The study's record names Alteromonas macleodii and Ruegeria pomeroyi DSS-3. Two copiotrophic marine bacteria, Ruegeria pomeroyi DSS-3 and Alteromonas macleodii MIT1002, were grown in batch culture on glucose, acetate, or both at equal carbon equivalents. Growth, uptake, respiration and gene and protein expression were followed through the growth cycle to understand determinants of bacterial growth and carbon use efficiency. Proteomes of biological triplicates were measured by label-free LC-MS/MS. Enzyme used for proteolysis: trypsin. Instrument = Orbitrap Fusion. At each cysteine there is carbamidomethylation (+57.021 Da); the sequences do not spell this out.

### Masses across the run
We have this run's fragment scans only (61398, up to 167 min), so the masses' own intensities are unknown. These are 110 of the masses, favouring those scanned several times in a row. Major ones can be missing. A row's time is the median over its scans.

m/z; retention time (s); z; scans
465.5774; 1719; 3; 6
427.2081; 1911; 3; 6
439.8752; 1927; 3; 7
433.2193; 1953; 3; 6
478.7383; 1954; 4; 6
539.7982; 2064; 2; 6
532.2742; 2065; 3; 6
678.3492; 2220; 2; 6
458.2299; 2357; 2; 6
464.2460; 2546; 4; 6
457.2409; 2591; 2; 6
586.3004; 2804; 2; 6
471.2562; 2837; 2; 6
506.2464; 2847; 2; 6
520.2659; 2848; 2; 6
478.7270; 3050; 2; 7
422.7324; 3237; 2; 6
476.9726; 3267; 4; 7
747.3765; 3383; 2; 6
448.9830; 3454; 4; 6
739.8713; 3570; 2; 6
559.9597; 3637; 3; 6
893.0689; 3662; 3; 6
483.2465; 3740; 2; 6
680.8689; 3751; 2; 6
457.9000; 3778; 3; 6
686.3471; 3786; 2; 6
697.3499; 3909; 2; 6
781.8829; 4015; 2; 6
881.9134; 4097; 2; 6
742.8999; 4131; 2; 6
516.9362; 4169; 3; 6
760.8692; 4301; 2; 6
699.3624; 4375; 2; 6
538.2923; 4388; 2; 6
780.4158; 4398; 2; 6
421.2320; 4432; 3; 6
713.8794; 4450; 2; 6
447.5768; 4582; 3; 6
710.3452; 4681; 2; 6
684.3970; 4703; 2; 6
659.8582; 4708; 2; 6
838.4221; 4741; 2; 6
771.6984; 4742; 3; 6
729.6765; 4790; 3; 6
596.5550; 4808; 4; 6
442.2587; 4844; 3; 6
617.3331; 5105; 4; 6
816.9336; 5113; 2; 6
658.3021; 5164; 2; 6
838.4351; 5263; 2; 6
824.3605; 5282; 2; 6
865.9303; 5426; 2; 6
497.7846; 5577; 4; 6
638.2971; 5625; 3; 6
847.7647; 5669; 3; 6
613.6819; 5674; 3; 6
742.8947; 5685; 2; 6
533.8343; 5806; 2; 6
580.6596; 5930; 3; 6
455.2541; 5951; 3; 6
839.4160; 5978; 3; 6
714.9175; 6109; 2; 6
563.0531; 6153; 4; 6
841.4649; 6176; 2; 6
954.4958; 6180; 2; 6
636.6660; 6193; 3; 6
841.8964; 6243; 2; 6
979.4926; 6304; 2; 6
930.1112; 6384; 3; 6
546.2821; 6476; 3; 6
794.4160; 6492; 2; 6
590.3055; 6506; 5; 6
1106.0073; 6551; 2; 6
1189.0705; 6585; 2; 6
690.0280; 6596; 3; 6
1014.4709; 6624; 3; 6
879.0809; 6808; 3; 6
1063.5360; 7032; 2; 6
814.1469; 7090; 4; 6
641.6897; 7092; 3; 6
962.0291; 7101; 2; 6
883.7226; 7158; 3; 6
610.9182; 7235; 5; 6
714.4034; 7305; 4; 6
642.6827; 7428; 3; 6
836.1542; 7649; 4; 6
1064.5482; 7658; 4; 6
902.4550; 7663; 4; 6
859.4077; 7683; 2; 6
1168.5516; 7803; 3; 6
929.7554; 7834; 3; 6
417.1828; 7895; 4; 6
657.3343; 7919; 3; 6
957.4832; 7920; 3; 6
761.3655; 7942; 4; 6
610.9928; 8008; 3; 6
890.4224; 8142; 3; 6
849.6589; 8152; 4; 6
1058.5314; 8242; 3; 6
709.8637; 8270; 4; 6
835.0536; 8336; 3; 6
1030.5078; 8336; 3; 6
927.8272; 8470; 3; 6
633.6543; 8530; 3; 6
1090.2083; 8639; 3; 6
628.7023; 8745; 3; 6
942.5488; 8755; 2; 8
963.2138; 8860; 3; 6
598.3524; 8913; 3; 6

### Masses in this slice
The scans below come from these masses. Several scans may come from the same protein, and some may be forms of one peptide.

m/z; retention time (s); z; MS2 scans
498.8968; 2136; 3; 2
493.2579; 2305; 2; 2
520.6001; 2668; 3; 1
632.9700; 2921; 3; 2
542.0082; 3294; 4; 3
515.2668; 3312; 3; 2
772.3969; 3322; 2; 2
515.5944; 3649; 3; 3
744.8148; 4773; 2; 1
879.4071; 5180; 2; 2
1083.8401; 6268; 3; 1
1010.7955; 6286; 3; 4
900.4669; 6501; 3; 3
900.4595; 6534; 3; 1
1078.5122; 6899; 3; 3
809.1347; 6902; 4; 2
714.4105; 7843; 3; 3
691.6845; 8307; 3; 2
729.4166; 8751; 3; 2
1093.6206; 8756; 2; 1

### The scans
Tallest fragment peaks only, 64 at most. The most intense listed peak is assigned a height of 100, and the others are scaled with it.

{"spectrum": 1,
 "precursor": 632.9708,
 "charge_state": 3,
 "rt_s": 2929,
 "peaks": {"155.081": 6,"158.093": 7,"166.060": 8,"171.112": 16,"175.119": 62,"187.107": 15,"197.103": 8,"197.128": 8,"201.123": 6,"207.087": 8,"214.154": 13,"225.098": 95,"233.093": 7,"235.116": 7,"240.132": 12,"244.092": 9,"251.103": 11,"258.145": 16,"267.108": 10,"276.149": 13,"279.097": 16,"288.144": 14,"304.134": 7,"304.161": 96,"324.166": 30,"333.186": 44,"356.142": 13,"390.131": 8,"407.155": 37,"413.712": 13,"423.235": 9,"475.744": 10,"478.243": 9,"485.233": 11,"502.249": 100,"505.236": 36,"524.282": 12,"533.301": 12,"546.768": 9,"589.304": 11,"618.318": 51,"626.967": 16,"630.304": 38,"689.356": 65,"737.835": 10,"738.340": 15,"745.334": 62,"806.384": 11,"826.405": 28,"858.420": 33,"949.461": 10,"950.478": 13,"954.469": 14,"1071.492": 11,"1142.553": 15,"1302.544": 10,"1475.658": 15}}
Fragment ions: 175.119: y1, 333.186: y3, 505.236: y5, 618.318: y6, 689.356: y7, 413.712: y8^2+, 954.469: y10, 1142.553: y12, 737.835: y15^2+, 225.098: b2, 324.166: b3, 423.235: b4, 524.282: b5, 1071.492: b11, 158.093: y1-NH3, 207.087: b2-H2O, 197.103: a2, 626.967: precursor-H2O^3+, 171.112: int(IG), 187.107: int(SV), 201.123: int(VT), 244.092: int(GDA), 738.340: y15^2+ isotope
Candidates:
- HSVVTACSTGAHAIGDASR [0.99]

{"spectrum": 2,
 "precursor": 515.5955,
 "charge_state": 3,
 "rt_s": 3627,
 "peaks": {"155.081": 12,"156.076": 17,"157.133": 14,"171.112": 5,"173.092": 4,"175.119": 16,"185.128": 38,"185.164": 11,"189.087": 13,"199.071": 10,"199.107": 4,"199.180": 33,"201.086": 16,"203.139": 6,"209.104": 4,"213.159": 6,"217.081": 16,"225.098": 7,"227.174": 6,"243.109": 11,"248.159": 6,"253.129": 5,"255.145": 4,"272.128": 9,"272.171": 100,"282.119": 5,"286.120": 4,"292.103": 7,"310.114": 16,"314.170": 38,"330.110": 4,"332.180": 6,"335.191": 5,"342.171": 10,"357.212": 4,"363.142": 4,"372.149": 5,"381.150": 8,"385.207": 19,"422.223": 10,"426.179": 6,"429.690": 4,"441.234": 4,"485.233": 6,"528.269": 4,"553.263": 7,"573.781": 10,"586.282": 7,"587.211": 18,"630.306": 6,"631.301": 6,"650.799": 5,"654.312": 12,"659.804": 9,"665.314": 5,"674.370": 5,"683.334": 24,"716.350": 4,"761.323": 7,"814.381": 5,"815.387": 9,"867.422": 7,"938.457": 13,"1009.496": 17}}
Fragment ions: 248.159: y2, 335.191: y3, 422.223: y4, 553.263: y5, 654.312: y6, 867.422: y8, 938.457: y9, 1009.496: y10, 573.781: y11^2+, 659.804: y13^2+, 716.350: y14^2+, 227.174: b2, 650.799: y13-H2O^2+, 199.180: a2, 310.114: int(GN[+0.9840]H), 381.150: int(GN[+0.9840]HA)
Candidates:
- LLGN[+0.9840]HAANVTMSSTK [0.98]

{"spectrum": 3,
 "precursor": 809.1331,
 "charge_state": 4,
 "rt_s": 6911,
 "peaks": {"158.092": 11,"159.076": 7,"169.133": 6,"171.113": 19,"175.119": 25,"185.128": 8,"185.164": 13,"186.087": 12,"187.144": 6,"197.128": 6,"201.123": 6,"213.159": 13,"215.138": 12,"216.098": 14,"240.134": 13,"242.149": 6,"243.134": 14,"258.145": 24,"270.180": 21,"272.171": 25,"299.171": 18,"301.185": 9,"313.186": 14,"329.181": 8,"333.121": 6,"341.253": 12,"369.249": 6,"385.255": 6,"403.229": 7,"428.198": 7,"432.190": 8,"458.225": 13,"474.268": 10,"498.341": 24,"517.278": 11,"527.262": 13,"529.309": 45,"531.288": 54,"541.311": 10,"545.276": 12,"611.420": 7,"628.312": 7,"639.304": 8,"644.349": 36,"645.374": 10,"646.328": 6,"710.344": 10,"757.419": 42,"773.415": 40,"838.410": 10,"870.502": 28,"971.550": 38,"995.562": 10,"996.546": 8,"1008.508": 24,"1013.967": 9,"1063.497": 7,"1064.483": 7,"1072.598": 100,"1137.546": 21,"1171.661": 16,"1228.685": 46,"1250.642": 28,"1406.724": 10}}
Fragment ions: 175.119: y1, 403.229: y3, 474.268: y4, 531.288: y5, 773.415: y7, 159.076: b2, 216.098: b3, 329.181: b4, 458.225: b5, 158.092: y1-NH3, 301.185: a4
Candidates:
- SAGLEPSDLDYINAHGTSTMADTIELGAVER [0.90]
Probably co-isolated: LGSMGVTTLLDGSLPR (2+), giving 171.113: b2, 258.145: b3, 272.171: y2, 385.255: y3, 529.309: y5, 545.276: b6, 757.419: y7, 870.502: y8, 971.550: y9, 1072.598: y10, 1171.661: y11, 1228.685: y12

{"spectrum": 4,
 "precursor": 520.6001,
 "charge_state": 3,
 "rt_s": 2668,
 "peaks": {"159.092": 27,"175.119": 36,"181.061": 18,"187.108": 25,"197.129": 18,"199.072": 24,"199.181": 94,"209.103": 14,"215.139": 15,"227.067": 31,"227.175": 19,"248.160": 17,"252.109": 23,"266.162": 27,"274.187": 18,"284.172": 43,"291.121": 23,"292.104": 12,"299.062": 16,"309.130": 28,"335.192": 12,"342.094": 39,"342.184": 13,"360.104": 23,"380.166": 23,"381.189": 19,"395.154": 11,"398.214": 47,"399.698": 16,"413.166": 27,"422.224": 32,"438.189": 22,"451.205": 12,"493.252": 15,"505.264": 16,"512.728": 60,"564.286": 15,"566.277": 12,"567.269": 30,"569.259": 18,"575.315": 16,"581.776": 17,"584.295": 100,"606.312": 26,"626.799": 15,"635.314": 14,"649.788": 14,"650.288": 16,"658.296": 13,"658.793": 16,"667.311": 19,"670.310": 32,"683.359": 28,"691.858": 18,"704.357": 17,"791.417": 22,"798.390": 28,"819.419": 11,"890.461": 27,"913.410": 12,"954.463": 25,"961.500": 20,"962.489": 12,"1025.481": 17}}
Relative to scan 2, the neutral mass is about 15.01 Da heavier. Shared peaks include that scan's b2, y2, y3 and y4. Shifted by that mass, divided by the ion's charge: scan 2's y13^2+ to 667.311.
Fragment ions: 248.160: y2, 335.192: y3, 422.224: y4, 569.259: y5, 670.310: y6, 954.463: y9, 581.776: y11^2+, 667.311: y13^2+, 227.175: b2, 791.417: b8, 159.092: y3-H2O^2+, 505.264: y5-CH4SO, 606.312: y6-CH4SO, 819.419: y8-CH4SO, 890.461: y9-CH4SO, 961.500: y10-CH4SO, 635.314: y13-CH4SO^2+, 658.793: y13-NH3^2+, 199.181: a2, 309.130: int(GNH), 380.166: int(GNHA)
Candidates:
- LLGNHAANVTM[+15.9949]SSTK [0.99]

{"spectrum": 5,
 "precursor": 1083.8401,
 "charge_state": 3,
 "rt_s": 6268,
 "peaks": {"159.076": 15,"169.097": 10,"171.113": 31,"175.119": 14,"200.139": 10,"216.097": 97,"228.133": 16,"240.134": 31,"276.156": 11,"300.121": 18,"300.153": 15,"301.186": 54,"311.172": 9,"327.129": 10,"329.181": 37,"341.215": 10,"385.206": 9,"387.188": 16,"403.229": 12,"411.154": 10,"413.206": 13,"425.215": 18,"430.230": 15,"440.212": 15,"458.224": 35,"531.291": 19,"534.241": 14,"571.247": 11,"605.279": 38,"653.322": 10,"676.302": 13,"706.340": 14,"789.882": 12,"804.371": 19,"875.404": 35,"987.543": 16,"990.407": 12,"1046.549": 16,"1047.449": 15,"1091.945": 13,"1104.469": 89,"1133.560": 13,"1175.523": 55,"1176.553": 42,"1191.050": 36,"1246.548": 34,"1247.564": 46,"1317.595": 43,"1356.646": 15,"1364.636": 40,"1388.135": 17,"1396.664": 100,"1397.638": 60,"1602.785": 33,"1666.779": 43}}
Compared with scan 3, this peptide measures about 16.00 Da heavier. Shared peaks include scan 3's b2, b3, b4, b5, y1, y3 and y5.
Fragment ions: 175.119: y1, 403.229: y3, 531.291: y5, 987.543: y9, 1666.779: y16, 1396.664: y26^2+, 159.076: b2, 216.097: b3, 329.181: b4, 458.224: b5, 1602.785: y16-CH4SO, 1388.135: y26-NH3^2+, 311.172: b4-H2O, 440.212: b5-H2O, 301.186: a4, 430.230: a5, 228.133: int(GAV), 300.121: int(PSD), 300.153: int(GLE), 341.215: int(LGAV)
Candidates:
- SAGLEPSDLDYINAHGTSTM[+15.9949]ADTIELGAVER [0.90]

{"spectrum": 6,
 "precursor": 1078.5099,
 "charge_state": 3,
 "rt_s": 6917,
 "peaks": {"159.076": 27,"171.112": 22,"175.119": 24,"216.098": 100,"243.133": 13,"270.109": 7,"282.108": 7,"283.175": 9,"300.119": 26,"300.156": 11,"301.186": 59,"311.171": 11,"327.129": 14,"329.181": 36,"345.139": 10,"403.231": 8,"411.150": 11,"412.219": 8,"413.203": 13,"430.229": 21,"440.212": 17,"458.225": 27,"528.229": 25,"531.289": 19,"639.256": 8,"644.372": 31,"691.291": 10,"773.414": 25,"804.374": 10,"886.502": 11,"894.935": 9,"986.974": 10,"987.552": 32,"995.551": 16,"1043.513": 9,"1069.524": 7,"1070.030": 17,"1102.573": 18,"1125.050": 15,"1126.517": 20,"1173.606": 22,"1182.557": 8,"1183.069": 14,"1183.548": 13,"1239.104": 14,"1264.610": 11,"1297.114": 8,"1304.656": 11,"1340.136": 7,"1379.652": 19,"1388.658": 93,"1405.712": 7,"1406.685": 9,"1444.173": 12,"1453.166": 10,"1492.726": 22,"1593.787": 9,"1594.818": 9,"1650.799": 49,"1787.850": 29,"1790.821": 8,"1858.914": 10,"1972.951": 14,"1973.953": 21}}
Same neutral mass as scan 3, at another charge and at about the same time. Shared peaks include scan 3's b2, b3, b4, b5, y1, y3, y5 and y7.
Fragment ions: 175.119: y1, 403.231: y3, 531.289: y5, 644.372: y6, 773.414: y7, 886.502: y8, 987.552: y9, 1102.573: y10, 1173.606: y11, 1304.656: y12, 1405.712: y13, 1492.726: y14, 1593.787: y15, 1650.799: y16, 1787.850: y17, 1858.914: y18, 1972.951: y19, 986.974: y19^2+, 1043.513: y20^2+, 1125.050: y21^2+, 1182.557: y22^2+, 1239.104: y23^2+, 1340.136: y25^2+, 1388.658: y26^2+, 1453.166: y27^2+, 159.076: b2, 216.098: b3, 329.181: b4, 458.225: b5, 1379.652: y26-H2O^2+, 1444.173: y27-H2O^2+, 311.171: b4-H2O, 440.212: b5-H2O, 301.186: a4, 430.229: a5, 171.112: int(GL), 243.133: int(LE), 282.108: int(PSD-H2O), 300.119: int(PSD), 300.156: int(GLE), 413.203: int(PSDL), 528.229: int(PSDLD), 691.291: int(PSDLDY), 1183.069: y22^2+ isotope, 1973.953: y19 isotope
Candidates:
- SAGLEPSDLDYINAHGTSTMADTIELGAVER [0.99]

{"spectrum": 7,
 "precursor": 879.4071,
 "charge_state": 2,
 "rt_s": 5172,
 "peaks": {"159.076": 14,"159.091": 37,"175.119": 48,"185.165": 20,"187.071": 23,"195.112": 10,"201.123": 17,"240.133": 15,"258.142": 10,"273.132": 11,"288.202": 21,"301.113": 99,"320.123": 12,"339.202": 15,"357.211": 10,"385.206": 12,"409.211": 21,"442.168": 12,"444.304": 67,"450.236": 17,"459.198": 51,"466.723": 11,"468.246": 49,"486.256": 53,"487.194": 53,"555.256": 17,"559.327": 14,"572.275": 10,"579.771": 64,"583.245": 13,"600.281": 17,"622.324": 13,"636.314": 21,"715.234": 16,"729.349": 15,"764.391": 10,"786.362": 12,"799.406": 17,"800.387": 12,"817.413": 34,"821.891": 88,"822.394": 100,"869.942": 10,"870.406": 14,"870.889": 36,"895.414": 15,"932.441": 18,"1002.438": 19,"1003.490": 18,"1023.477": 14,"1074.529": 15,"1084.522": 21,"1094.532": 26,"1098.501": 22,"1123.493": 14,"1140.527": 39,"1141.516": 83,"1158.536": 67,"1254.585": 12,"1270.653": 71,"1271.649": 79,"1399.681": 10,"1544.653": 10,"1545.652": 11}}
Fragment ions: 175.119: y1, 288.202: y2, 444.304: y3, 559.327: y4, 817.413: y6, 932.441: y7, 466.723: y7^2+, 1158.536: y9, 579.771: y9^2+, 636.314: y10^2+, 729.349: y11^2+, 821.891: y13^2+, 187.071: b2, 301.113: b3, 487.194: b4, 600.281: b5, 799.406: y6-H2O, 800.387: y6-NH3, 1140.527: y9-H2O, 1141.516: y9-NH3, 1254.585: y10-NH3, 583.245: b5-NH3, 159.076: a2, 459.198: a4, 870.406: precursor-H2O^2+, 870.889: precursor-NH3^2+, 159.091: imm W, 822.394: y13^2+ isotope
Candidates:
- DANWLPEDEEDRLR [0.99]
Probably co-isolated: EVKEPVAAEIDDELAK (2+), giving 357.211: b3, 486.256: b4, 1003.490: y9, 1074.529: y10, 1270.653: y12

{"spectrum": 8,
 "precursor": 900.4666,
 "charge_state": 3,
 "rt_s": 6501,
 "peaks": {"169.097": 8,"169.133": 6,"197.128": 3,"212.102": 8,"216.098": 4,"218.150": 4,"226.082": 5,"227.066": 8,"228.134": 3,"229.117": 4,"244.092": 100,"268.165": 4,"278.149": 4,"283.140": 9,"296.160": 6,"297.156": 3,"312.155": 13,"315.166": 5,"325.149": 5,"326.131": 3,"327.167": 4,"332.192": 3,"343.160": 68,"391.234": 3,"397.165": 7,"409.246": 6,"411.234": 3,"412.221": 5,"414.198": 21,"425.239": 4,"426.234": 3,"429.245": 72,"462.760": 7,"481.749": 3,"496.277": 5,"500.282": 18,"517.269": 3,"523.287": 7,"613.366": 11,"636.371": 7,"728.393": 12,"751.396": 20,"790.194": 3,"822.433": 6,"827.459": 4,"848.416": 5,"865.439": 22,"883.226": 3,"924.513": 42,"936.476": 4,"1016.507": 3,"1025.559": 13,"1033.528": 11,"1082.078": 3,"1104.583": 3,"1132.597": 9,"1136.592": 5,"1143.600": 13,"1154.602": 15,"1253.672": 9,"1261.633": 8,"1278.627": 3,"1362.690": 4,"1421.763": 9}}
Fragment ions: 218.150: y2, 332.192: y3, 429.245: y4, 500.282: y5, 613.366: y6, 728.393: y7, 827.459: y8, 924.513: y9, 462.760: y9^2+, 1025.559: y10, 1154.602: y11, 1253.672: y12, 1421.763: y14, 1143.600: y22^2+, 244.092: b2, 343.160: b3, 414.198: b4, 822.433: b8, 936.476: b9, 1278.627: b12, 411.234: y4-H2O, 412.221: y4-NH3, 1136.592: y11-H2O, 226.082: b2-H2O, 227.066: b2-NH3, 325.149: b3-H2O, 326.131: b3-NH3, 216.098: a2, 315.166: a3, 169.097: int(AP), 169.133: int(PV-CO), 197.128: int(PV), 212.102: int(NP), 228.134: int(QV), 229.117: int(LD), 268.165: int(VAP), 278.149: int(PPT-H2O), 283.140: int(NPA), 296.160: int(PPT), 312.155: int(PVD), 409.246: int(PPTI), 425.239: int(PVDL), 426.234: int(PTIN), 496.277: int(PVDLA), 523.287: int(PPTIN), 636.371: int(PPTINL)
Candidates:
- DQVAPPTINLDNPAVETPVDLAPNAK [0.99]

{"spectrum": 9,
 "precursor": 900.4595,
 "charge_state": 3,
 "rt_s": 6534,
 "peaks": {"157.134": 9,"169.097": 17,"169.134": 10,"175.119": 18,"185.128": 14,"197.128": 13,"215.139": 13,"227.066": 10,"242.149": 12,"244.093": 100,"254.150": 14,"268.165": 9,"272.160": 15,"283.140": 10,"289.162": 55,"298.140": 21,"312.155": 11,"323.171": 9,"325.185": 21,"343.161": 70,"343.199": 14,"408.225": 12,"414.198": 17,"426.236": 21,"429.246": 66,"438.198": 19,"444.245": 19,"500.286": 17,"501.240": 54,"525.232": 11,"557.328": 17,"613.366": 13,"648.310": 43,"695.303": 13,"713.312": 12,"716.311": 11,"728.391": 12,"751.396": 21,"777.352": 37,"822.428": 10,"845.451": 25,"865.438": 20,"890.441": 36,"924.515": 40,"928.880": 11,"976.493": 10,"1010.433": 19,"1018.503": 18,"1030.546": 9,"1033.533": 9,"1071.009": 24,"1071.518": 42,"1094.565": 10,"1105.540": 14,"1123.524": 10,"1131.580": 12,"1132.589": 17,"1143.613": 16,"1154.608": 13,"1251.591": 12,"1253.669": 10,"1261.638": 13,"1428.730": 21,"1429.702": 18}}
Same precursor as scan 8. The peaks in common include scan 8's y4, y5, y6, y7, y9, y11, y12 and y22^2+.
Fragment ions: 429.246: y4, 500.286: y5, 613.366: y6, 728.391: y7, 924.515: y9, 1154.608: y11, 1253.669: y12, 1143.613: y22^2+, 244.093: b2, 343.161: b3, 414.198: b4, 822.428: b8, 227.066: b2-NH3, 1429.702: b14-NH3, 268.165: int(VAP), 283.140: int(NPA), 312.155: int(PVD), 426.236: int(PTIN)
Candidates:
- DQVAPPTINLDNPAVETPVDLAPNAK [0.90]
Probably co-isolated: AISALTPPQDSSTPAELQLEFPDNR (3+), giving 175.119: y1, 185.128: b2, 272.160: b3, 289.162: y2, 343.199: b4, 501.240: y4, 557.328: b6, 648.310: y5, 777.352: y6, 890.441: y7, 1131.580: y9

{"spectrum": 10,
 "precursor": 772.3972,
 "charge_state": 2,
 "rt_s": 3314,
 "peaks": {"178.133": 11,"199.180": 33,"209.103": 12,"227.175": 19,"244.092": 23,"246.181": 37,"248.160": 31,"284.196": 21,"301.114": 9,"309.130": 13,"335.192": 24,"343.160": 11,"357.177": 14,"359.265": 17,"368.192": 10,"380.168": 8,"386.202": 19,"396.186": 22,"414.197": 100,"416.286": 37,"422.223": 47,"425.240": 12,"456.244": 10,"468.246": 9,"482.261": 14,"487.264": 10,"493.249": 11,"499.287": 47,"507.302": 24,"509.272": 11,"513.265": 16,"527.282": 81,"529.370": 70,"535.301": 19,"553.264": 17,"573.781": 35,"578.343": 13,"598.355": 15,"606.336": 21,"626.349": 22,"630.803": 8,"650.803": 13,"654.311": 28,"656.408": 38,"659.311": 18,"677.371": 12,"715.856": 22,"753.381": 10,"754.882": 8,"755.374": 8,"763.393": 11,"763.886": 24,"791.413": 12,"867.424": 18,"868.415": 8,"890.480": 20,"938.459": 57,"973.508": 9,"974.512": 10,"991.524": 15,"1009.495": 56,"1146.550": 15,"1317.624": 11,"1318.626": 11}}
Compared with scan 2, the neutral mass is about 0.98 Da lighter. The peaks in common include scan 2's y3, y4, y5, y6, y8, y9, y10 and y11^2+. Moved by the same mass, divided by the ion's charge: scan 2's y13^2+ to 659.311, y14^2+ to 715.856.
Fragment ions: 248.160: y2, 335.192: y3, 422.223: y4, 553.264: y5, 654.311: y6, 753.381: y7, 867.424: y8, 938.459: y9, 1009.495: y10, 1146.550: y11, 573.781: y11^2+, 630.803: y12^2+, 1317.624: y13, 659.311: y13^2+, 715.856: y14^2+, 227.175: b2, 284.196: b3, 535.301: b5, 606.336: b6, 677.371: b7, 791.413: b8, 890.480: b9, 991.524: b10, 368.192: y7-H2O^2+, 650.803: y13-NH3^2+, 973.508: b10-H2O, 974.512: b10-NH3, 487.264: b10-H2O^2+, 199.180: a2, 507.302: a5, 578.343: a6, 763.393: precursor-H2O^2+, 763.886: precursor-NH3^2+, 209.103: int(HA), 309.130: int(GNH), 380.168: int(GNHA), 386.202: int(ANVT), 1318.626: y13 isotope
Candidates:
- LLGNHAANVTMSSTK [0.99]

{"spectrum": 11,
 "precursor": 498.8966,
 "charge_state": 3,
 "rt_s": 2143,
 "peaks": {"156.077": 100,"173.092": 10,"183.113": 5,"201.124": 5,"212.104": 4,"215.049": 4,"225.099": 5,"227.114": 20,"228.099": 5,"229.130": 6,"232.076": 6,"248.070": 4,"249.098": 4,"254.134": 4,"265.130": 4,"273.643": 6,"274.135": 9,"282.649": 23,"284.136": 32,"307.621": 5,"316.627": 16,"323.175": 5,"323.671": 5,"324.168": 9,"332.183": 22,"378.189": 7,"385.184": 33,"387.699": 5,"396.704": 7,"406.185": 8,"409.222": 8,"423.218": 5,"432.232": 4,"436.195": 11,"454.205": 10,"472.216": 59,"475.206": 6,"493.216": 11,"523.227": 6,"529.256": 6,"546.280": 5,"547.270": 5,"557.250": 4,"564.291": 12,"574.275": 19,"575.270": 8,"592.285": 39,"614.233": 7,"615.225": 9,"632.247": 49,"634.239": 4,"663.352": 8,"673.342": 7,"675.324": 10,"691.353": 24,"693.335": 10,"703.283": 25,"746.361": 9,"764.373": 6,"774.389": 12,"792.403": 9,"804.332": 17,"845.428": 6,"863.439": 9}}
Fragment ions: 156.077: y1, 227.114: y2, 284.136: y3, 385.184: y4, 472.216: y5, 632.247: y6, 316.627: y6^2+, 703.283: y7, 804.332: y8, 406.185: b4, 493.216: b5, 592.285: b6, 691.353: b7, 792.403: b8, 396.704: b8^2+, 863.439: b9, 454.205: y5-H2O, 614.233: y6-H2O, 307.621: y6-H2O^2+, 475.206: b5-H2O, 574.275: b6-H2O, 673.342: b7-H2O, 774.389: b8-H2O, 387.699: b8-H2O^2+, 845.428: b9-H2O, 423.218: b9-H2O^2+, 378.189: a4, 564.291: a6, 173.092: int(TA), 183.113: int(VT-H2O), 201.124: int(VT), 212.104: int(PN), 225.099: int(HS), 232.076: int(AC), 248.070: int(CS), 324.168: int(HSV), 436.195: int(PNHS)
Candidates:
- GPNHSVVTACSTGAH [0.99]

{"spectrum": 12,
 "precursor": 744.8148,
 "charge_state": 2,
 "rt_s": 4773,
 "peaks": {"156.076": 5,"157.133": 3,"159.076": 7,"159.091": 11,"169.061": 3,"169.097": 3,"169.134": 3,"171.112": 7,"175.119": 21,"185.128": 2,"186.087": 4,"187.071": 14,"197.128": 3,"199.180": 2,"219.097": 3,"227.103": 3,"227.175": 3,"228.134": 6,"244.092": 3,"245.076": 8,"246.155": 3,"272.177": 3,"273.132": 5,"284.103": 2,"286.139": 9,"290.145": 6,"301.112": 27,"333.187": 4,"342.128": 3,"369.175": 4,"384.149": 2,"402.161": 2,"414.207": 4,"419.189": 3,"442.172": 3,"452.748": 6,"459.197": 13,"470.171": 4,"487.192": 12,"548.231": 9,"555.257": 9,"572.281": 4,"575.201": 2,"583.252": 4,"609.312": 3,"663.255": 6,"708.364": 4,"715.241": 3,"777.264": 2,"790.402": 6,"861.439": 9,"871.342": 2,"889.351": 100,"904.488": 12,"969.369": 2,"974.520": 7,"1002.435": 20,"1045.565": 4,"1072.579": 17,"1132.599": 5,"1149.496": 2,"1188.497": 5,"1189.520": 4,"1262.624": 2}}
Relative to scan 7, the neutral mass is about 269.18 Da lighter. Recurring here: that scan's b2, b3, b4 and y1. Moved by the same mass: that scan's y4 to 290.145 (y2 here), y6 to 548.231 (y4 here), y7 to 663.255 (y5 here), y9 to 889.351 (y7 here).
Fragment ions: 175.119: y1, 290.145: y2, 419.189: y3, 548.231: y4, 663.255: y5, 889.351: y7, 1002.435: y8, 187.071: b2, 301.112: b3, 487.192: b4, 402.161: y3-NH3, 871.342: y7-H2O, 169.061: b2-H2O, 470.171: b4-NH3, 583.252: b5-NH3, 159.076: a2, 459.197: a4, 186.087: int(AN), 227.103: int(PE), 245.076: int(ED), 342.128: int(PED), 715.241: int(PEDEED), 159.091: imm W
Candidates:
- DANWLPEDEEDR [0.99]
Probably co-isolated: GIDEPAPVYAVEAR (2+), giving 171.112: b2, 246.155: y2, 286.139: b3, 708.364: y6, 904.488: y8, 1072.579: y10

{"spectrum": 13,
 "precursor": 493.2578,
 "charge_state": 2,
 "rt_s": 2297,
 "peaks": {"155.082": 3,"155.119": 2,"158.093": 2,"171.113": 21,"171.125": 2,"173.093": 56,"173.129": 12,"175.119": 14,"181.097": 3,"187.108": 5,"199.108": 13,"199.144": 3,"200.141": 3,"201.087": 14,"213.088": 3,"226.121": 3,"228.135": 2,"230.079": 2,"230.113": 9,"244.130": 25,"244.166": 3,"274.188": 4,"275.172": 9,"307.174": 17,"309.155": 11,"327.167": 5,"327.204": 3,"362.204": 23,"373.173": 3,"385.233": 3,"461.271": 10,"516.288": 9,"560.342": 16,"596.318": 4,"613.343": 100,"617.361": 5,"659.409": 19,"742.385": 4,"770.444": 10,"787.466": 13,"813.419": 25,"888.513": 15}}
Fragment ions: 175.119: y1, 516.288: y5, 613.343: y6, 307.174: y6^2+, 742.385: y7, 813.419: y8, 173.093: b2, 244.130: b3, 373.173: b4, 158.093: y1-NH3, 596.318: y6-NH3, 155.082: b2-H2O, 226.121: b3-H2O, 171.113: int(GL), 200.141: int(LN-CO), 201.087: int(AE), 228.135: int(LN)
Candidates:
- TAAEPGLNGR [0.99]

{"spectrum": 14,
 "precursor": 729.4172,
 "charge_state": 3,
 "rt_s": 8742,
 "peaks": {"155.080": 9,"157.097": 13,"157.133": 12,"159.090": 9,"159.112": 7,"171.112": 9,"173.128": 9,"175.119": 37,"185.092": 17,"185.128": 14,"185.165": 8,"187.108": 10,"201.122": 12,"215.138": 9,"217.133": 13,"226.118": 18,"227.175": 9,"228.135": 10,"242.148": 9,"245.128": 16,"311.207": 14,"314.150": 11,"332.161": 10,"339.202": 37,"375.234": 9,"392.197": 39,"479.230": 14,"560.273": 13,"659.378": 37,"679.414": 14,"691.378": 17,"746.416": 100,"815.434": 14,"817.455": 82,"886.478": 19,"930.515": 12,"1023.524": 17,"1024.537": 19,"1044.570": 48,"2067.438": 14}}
Fragment ions: 175.119: y1, 375.234: y3, 659.378: y6, 746.416: y7, 817.455: y8, 1044.570: y10, 187.108: b2, 691.378: b6, 159.112: a2, 155.080: int(PG), 157.133: int(AL-CO), 173.128: int(SI-CO), 185.128: int(AL), 201.122: int(SI), 217.133: int(PF-CO), 226.118: int(PGA), 227.175: int(LI), 228.135: int(IN), 242.148: int(GAL), 245.128: int(PF), 339.202: int(IPGA), 392.197: int(PFF), 479.230: int(SPFF)
Candidates:
- VSPFFIPGALINLASGQVSIR [0.90]
Probably co-isolated: PSFSSTLEQAIHAALAAANER (3+), giving 185.092: b2, 332.161: b3, 560.273: y5, 815.434: y8, 886.478: y9, 1023.524: y10

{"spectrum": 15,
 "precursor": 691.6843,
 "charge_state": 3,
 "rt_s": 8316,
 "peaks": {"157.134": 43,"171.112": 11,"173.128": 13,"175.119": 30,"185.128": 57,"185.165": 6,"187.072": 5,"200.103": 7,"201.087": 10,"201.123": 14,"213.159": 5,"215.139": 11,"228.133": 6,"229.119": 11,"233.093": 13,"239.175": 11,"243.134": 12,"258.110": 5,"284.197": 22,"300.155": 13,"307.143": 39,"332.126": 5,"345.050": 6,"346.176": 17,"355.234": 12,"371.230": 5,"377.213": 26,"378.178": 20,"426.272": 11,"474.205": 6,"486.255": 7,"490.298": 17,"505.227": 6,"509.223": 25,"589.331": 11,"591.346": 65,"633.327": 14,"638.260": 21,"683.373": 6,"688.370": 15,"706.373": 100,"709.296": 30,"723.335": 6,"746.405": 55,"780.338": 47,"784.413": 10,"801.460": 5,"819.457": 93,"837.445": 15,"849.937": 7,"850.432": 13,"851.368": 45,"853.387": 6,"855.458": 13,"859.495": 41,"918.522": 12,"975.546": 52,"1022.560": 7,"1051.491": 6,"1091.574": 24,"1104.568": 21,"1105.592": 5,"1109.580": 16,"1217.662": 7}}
Fragment ions: 307.143: y2, 378.178: y3, 509.223: y4, 638.260: y5, 709.296: y6, 780.338: y7, 851.368: y8, 1051.491: y10, 371.230: b3, 486.255: b4, 633.327: b5, 746.405: b6, 859.495: b7, 1022.560: b8, 1109.580: b9, 1091.574: b9-H2O, 332.126: int(AEM), 505.227: int(IEDF)
Candidates:
- KIEDFILYSIAAAEMACK [0.99]
Probably co-isolated: ALVAAQETALEGVIDTLTTR (3+), giving 175.119: y1, 185.128: b2, 284.197: b3, 355.234: b4, 377.213: y3, 426.272: b5, 490.298: y4, 591.346: y5, 683.373: b7, 706.373: y6, 819.457: y7, 855.458: b9, 918.522: y8, 975.546: y9

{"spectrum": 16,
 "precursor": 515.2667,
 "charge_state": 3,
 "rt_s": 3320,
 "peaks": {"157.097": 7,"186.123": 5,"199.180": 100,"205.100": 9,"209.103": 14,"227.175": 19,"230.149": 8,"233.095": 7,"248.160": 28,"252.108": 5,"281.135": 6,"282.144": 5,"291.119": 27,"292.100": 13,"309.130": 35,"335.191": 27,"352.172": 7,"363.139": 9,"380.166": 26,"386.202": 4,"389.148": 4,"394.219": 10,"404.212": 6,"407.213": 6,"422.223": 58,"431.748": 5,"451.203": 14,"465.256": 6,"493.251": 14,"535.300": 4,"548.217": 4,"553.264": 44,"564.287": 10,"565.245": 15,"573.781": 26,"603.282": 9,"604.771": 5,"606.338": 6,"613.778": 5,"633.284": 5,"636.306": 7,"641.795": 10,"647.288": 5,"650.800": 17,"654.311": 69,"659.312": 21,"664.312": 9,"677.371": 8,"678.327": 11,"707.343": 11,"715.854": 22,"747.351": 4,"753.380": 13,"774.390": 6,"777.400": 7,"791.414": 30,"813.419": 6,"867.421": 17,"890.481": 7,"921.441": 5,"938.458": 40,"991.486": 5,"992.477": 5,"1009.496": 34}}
The same neutral mass as scan 10, at another charge and at about the same time. Shared peaks include that scan's y6, y7, y8, y9, y10, y11^2+, y13^2+ and y14^2+.
Fragment ions: 248.160: y2, 335.191: y3, 422.223: y4, 553.264: y5, 654.311: y6, 753.380: y7, 867.421: y8, 938.458: y9, 1009.496: y10, 573.781: y11^2+, 659.312: y13^2+, 715.854: y14^2+, 227.175: b2, 535.300: b5, 606.338: b6, 677.371: b7, 791.414: b8, 890.481: b9, 230.149: y2-H2O, 404.212: y4-H2O, 636.306: y6-H2O, 921.441: y9-NH3, 991.486: y10-H2O, 992.477: y10-NH3, 650.800: y13-NH3^2+, 707.343: y14-NH3^2+, 774.390: b8-NH3, 199.180: a2, 205.100: int(TM-CO), 209.103: int(HA), 233.095: int(TM), 252.108: int(NH), 309.130: int(GNH), 380.166: int(GNHA), 386.202: int(ANVT)
Candidates:
- LLGNHAANVTMSSTK [0.99]

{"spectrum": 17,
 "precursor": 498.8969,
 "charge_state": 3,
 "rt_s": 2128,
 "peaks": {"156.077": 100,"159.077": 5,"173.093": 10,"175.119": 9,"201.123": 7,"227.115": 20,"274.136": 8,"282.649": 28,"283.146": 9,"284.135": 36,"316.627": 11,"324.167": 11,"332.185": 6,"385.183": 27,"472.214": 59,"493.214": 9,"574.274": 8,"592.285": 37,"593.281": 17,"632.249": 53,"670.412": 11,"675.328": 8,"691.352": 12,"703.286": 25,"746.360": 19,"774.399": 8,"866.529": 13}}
The same precursor as scan 11 and at about the same time. The peaks in common include scan 11's y1, y2, y3, y4, y5, y6, y6^2+ and y7.
Fragment ions: 156.077: y1, 227.115: y2, 284.135: y3, 385.183: y4, 472.214: y5, 632.249: y6, 316.627: y6^2+, 703.286: y7, 493.214: b5, 592.285: b6, 691.352: b7, 574.274: b6-H2O, 774.399: b8-H2O, 159.077: int(TG), 173.093: int(TA), 201.123: int(VT), 324.167: int(HSV)
Candidates:
- GPNHSVVTACSTGAH [0.99]

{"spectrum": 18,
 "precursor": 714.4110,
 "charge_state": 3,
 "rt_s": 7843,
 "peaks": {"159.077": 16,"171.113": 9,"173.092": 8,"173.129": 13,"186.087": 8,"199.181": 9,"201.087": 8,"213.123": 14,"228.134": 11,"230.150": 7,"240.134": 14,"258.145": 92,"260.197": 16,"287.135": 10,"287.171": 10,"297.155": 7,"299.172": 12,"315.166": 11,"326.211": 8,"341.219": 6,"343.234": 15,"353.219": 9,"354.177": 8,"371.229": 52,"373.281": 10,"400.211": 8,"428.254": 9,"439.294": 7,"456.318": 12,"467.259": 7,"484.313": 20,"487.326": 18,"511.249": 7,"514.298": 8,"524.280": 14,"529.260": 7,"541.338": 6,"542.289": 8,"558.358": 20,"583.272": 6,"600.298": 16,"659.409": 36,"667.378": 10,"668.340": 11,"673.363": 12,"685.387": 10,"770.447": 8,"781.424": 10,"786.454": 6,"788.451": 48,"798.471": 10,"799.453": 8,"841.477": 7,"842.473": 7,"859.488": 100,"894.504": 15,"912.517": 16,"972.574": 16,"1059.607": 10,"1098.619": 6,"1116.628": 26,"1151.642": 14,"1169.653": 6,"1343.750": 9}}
Fragment ions: 260.197: y2, 373.281: y3, 487.326: y4, 558.358: y5, 659.409: y6, 788.451: y7, 859.488: y8, 972.574: y9, 1059.607: y10, 1116.628: y11, 1343.750: y14, 159.077: b2, 258.145: b3, 371.229: b4, 484.313: b5, 541.338: b6, 685.387: b8, 798.471: b9, 912.517: b11, 1169.653: b14, 770.447: y7-H2O, 841.477: y8-H2O, 1098.619: y11-H2O, 240.134: b3-H2O, 353.219: b4-H2O, 667.378: b8-H2O, 894.504: b11-H2O, 1151.642: b14-H2O, 230.150: a3, 343.234: a4, 456.318: a5, 171.113: int(IG), 173.092: int(TA), 186.087: int(AN), 201.087: int(AE), 228.134: int(NL), 287.135: int(TAN), 299.172: int(ANL), 315.166: int(IGSG), 341.219: int(NLI)
Candidates:
- TGVLIGSGIGGLGSIAETANLIK [0.99]

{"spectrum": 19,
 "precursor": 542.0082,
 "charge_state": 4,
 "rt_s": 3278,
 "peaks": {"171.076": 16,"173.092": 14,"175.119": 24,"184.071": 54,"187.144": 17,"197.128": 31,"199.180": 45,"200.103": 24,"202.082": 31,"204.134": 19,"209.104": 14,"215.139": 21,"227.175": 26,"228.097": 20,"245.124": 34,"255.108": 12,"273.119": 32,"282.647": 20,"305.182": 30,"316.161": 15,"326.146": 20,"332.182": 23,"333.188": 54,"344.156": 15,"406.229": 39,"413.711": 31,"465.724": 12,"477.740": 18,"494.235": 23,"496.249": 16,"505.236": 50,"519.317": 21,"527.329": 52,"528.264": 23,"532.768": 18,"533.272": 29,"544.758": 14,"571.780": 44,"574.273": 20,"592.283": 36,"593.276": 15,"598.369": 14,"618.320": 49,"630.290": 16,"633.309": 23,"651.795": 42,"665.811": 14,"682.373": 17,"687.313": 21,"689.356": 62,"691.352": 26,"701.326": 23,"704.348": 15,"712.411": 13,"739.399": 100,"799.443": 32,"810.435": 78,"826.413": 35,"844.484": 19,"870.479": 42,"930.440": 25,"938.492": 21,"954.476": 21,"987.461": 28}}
Against scan 1, the neutral mass is about 268.11 Da heavier. Recurring here: scan 1's y1, y3, y5, y6, y7, y8^2+ and y10. Shifted by that mass: that scan's b3 to 592.283 (b6 here), b4 to 691.352 (b7 here).
Fragment ions: 175.119: y1, 333.188: y3, 505.236: y5, 618.320: y6, 689.356: y7, 826.413: y8, 413.711: y8^2+, 954.476: y10, 477.740: y10^2+, 528.264: y11^2+, 571.780: y12^2+, 651.795: y13^2+, 687.313: y14^2+, 592.283: b6, 691.352: b7, 245.124: y2-NH3, 316.161: y3-NH3, 574.273: b6-H2O
Candidates:
- GPNHSVVTACSTGAHAIGDASR [0.99]
Probably co-isolated: LTASNAPALAR (2+), giving 215.139: b2, 527.329: y5, 598.369: y6, 712.411: y7, 799.443: y8, 870.479: y9

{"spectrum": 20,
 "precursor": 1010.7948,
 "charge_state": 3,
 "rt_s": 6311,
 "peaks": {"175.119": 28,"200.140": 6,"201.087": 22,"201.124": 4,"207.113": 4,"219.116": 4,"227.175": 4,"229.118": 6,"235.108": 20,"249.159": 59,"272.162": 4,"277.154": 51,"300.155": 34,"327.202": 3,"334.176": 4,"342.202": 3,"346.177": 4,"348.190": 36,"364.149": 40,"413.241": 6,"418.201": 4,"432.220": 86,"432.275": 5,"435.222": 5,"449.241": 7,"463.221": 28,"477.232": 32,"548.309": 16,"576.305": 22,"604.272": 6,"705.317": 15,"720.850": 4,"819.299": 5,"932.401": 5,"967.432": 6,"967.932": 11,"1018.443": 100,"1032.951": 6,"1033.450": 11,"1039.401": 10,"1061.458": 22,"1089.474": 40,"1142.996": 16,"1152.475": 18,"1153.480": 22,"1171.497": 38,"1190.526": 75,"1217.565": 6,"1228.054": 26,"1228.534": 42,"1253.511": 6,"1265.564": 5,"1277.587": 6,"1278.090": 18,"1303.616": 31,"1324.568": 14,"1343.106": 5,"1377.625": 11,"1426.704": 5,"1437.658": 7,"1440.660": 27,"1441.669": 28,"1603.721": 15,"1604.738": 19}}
Fragment ions: 175.119: y1, 432.220: y4, 604.272: y6, 705.317: y7, 1018.443: y10, 1089.474: y11, 1190.526: y12, 1303.616: y13, 1440.660: y14, 720.850: y14^2+, 1603.721: y15, 967.432: y19^2+, 1032.951: y20^2+, 1061.458: y21^2+, 1142.996: y22^2+, 1171.497: y23^2+, 1228.054: y24^2+, 1277.587: y25^2+, 1377.625: y27^2+, 277.154: b2, 348.190: b3, 477.232: b4, 576.305: b5, 249.159: a2, 449.241: a4, 548.309: a5, 201.087: int(AE), 201.124: int(EV-CO), 207.113: int(YA-CO), 229.118: int(EV), 235.108: int(YA), 300.155: int(AEV), 334.176: int(LGY), 342.202: int(EVL), 364.149: int(YAE), 413.241: int(AEVL), 463.221: int(YAEV), 967.932: y19^2+ isotope, 1033.450: y20^2+ isotope, 1441.669: y14 isotope
Candidates:
- IYAEVLGYGMSGDAYHITAPSETGDGAER [0.99]

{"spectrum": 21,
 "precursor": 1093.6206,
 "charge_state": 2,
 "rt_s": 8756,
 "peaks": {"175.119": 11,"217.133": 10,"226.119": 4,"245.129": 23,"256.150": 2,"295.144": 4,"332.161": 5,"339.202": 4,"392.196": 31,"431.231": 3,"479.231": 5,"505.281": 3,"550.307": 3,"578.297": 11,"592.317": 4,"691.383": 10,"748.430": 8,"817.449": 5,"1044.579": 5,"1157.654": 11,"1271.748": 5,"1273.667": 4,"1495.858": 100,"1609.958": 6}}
The same neutral mass as scan 14, at another charge and at about the same time. The peaks in common include scan 14's b6, y1, y8 and y10.
Fragment ions: 175.119: y1, 817.449: y8, 1044.579: y10, 1157.654: y11, 1495.858: y15, 748.430: y15^2+, 431.231: b4, 578.297: b5, 691.383: b6, 217.133: int(PF-CO), 226.119: int(PGA), 245.129: int(PF), 295.144: int(FF), 332.161: int(SPF), 339.202: int(IPGA), 392.196: int(PFF), 479.231: int(SPFF), 505.281: int(PFFI)
Candidates:
- VSPFFIPGALINLASGQVSIR [0.90]

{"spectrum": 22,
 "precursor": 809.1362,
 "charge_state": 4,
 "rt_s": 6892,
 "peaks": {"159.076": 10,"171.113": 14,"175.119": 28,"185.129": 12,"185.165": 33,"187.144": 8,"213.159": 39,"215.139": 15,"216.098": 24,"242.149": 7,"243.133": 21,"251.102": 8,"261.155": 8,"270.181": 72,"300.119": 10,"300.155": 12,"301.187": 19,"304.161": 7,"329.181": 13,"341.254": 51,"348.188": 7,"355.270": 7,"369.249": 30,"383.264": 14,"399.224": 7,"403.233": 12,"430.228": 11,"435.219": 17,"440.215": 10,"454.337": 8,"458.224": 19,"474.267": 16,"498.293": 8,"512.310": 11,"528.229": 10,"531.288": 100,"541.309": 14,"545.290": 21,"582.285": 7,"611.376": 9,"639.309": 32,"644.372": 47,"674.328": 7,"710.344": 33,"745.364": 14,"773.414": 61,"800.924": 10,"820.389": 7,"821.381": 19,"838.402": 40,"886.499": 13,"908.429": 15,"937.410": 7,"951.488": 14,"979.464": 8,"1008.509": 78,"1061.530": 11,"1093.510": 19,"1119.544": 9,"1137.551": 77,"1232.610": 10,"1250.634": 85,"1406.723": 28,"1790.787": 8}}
The same neutral mass as scan 6, at another charge and at about the same time. The peaks in common include that scan's b4, b5, y1, y3, y5, y6, y7 and y8.
Fragment ions: 175.119: y1, 304.161: y2, 403.233: y3, 474.267: y4, 531.288: y5, 644.372: y6, 773.414: y7, 886.499: y8, 159.076: b2, 216.098: b3, 329.181: b4, 458.224: b5, 440.215: b5-H2O, 301.187: a4, 430.228: a5, 242.149: int(AGL), 300.119: int(PSD), 300.155: int(GLE), 528.229: int(PSDLD)
Candidates:
- SAGLEPSDLDYINAHGTSTMADTIELGAVER [0.90]
Probably co-isolated: VLGVLEGIQAGFSSGGK (2+), giving 213.159: b2, 261.155: y3, 270.181: b3, 348.188: y4, 369.249: b4, 435.219: y5, 582.285: y6, 611.376: b6, 639.309: y7, 710.344: y8, 838.402: y9, 951.488: y10, 1008.509: y11, 1137.551: y12, 1250.634: y13, 1406.723: y15

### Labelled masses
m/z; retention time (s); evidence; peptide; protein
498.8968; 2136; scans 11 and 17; GPNHSVVTACSTGAH; fabF
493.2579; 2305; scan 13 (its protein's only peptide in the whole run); TAAEPGLNGR; Oxidoreductase, GMC family (Q5LUT2) (rests on one peptide)
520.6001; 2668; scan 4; LLGNHAANVTM[+15.9949]SSTK; fabF
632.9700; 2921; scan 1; HSVVTACSTGAHAIGDASR; fabF
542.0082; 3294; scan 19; GPNHSVVTACSTGAHAIGDASR; fabF
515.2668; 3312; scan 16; LLGNHAANVTMSSTK; fabF
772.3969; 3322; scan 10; LLGNHAANVTMSSTK; fabF
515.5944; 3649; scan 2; LLGN[+0.9840]HAANVTMSSTK; fabF
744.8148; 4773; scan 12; DANWLPEDEEDR; fabF
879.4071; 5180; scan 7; DANWLPEDEEDRLR; fabF
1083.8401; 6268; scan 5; SAGLEPSDLDYINAHGTSTM[+15.9949]ADTIELGAVER; fabF
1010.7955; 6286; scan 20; IYAEVLGYGMSGDAYHITAPSETGDGAER; fabF
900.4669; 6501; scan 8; DQVAPPTINLDNPAVETPVDLAPNAK; fabF
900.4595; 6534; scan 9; DQVAPPTINLDNPAVETPVDLAPNAK; fabF
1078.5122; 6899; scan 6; SAGLEPSDLDYINAHGTSTMADTIELGAVER; fabF
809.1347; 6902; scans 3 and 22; SAGLEPSDLDYINAHGTSTMADTIELGAVER; fabF
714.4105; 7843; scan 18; TGVLIGSGIGGLGSIAETANLIK; fabF
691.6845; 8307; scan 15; KIEDFILYSIAAAEMACK; fabF
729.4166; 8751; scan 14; VSPFFIPGALINLASGQVSIR; fabF
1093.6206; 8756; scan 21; VSPFFIPGALINLASGQVSIR; fabF

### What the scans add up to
- Scans 1, 2, 3, 4, 5, 6, 7, 8, 9, 10, 11, 12, 14, 15, 16, 17, 18, 19, 20, 21 and 22: 12 peptides of 3-oxoacyl-[acyl-carrier-protein] synthase 2 (fabF, Q5LR60). These scans cover residues 77-131, 138-158, 163-184, 263-291, 299-344 and 368-393 of its 421 residues.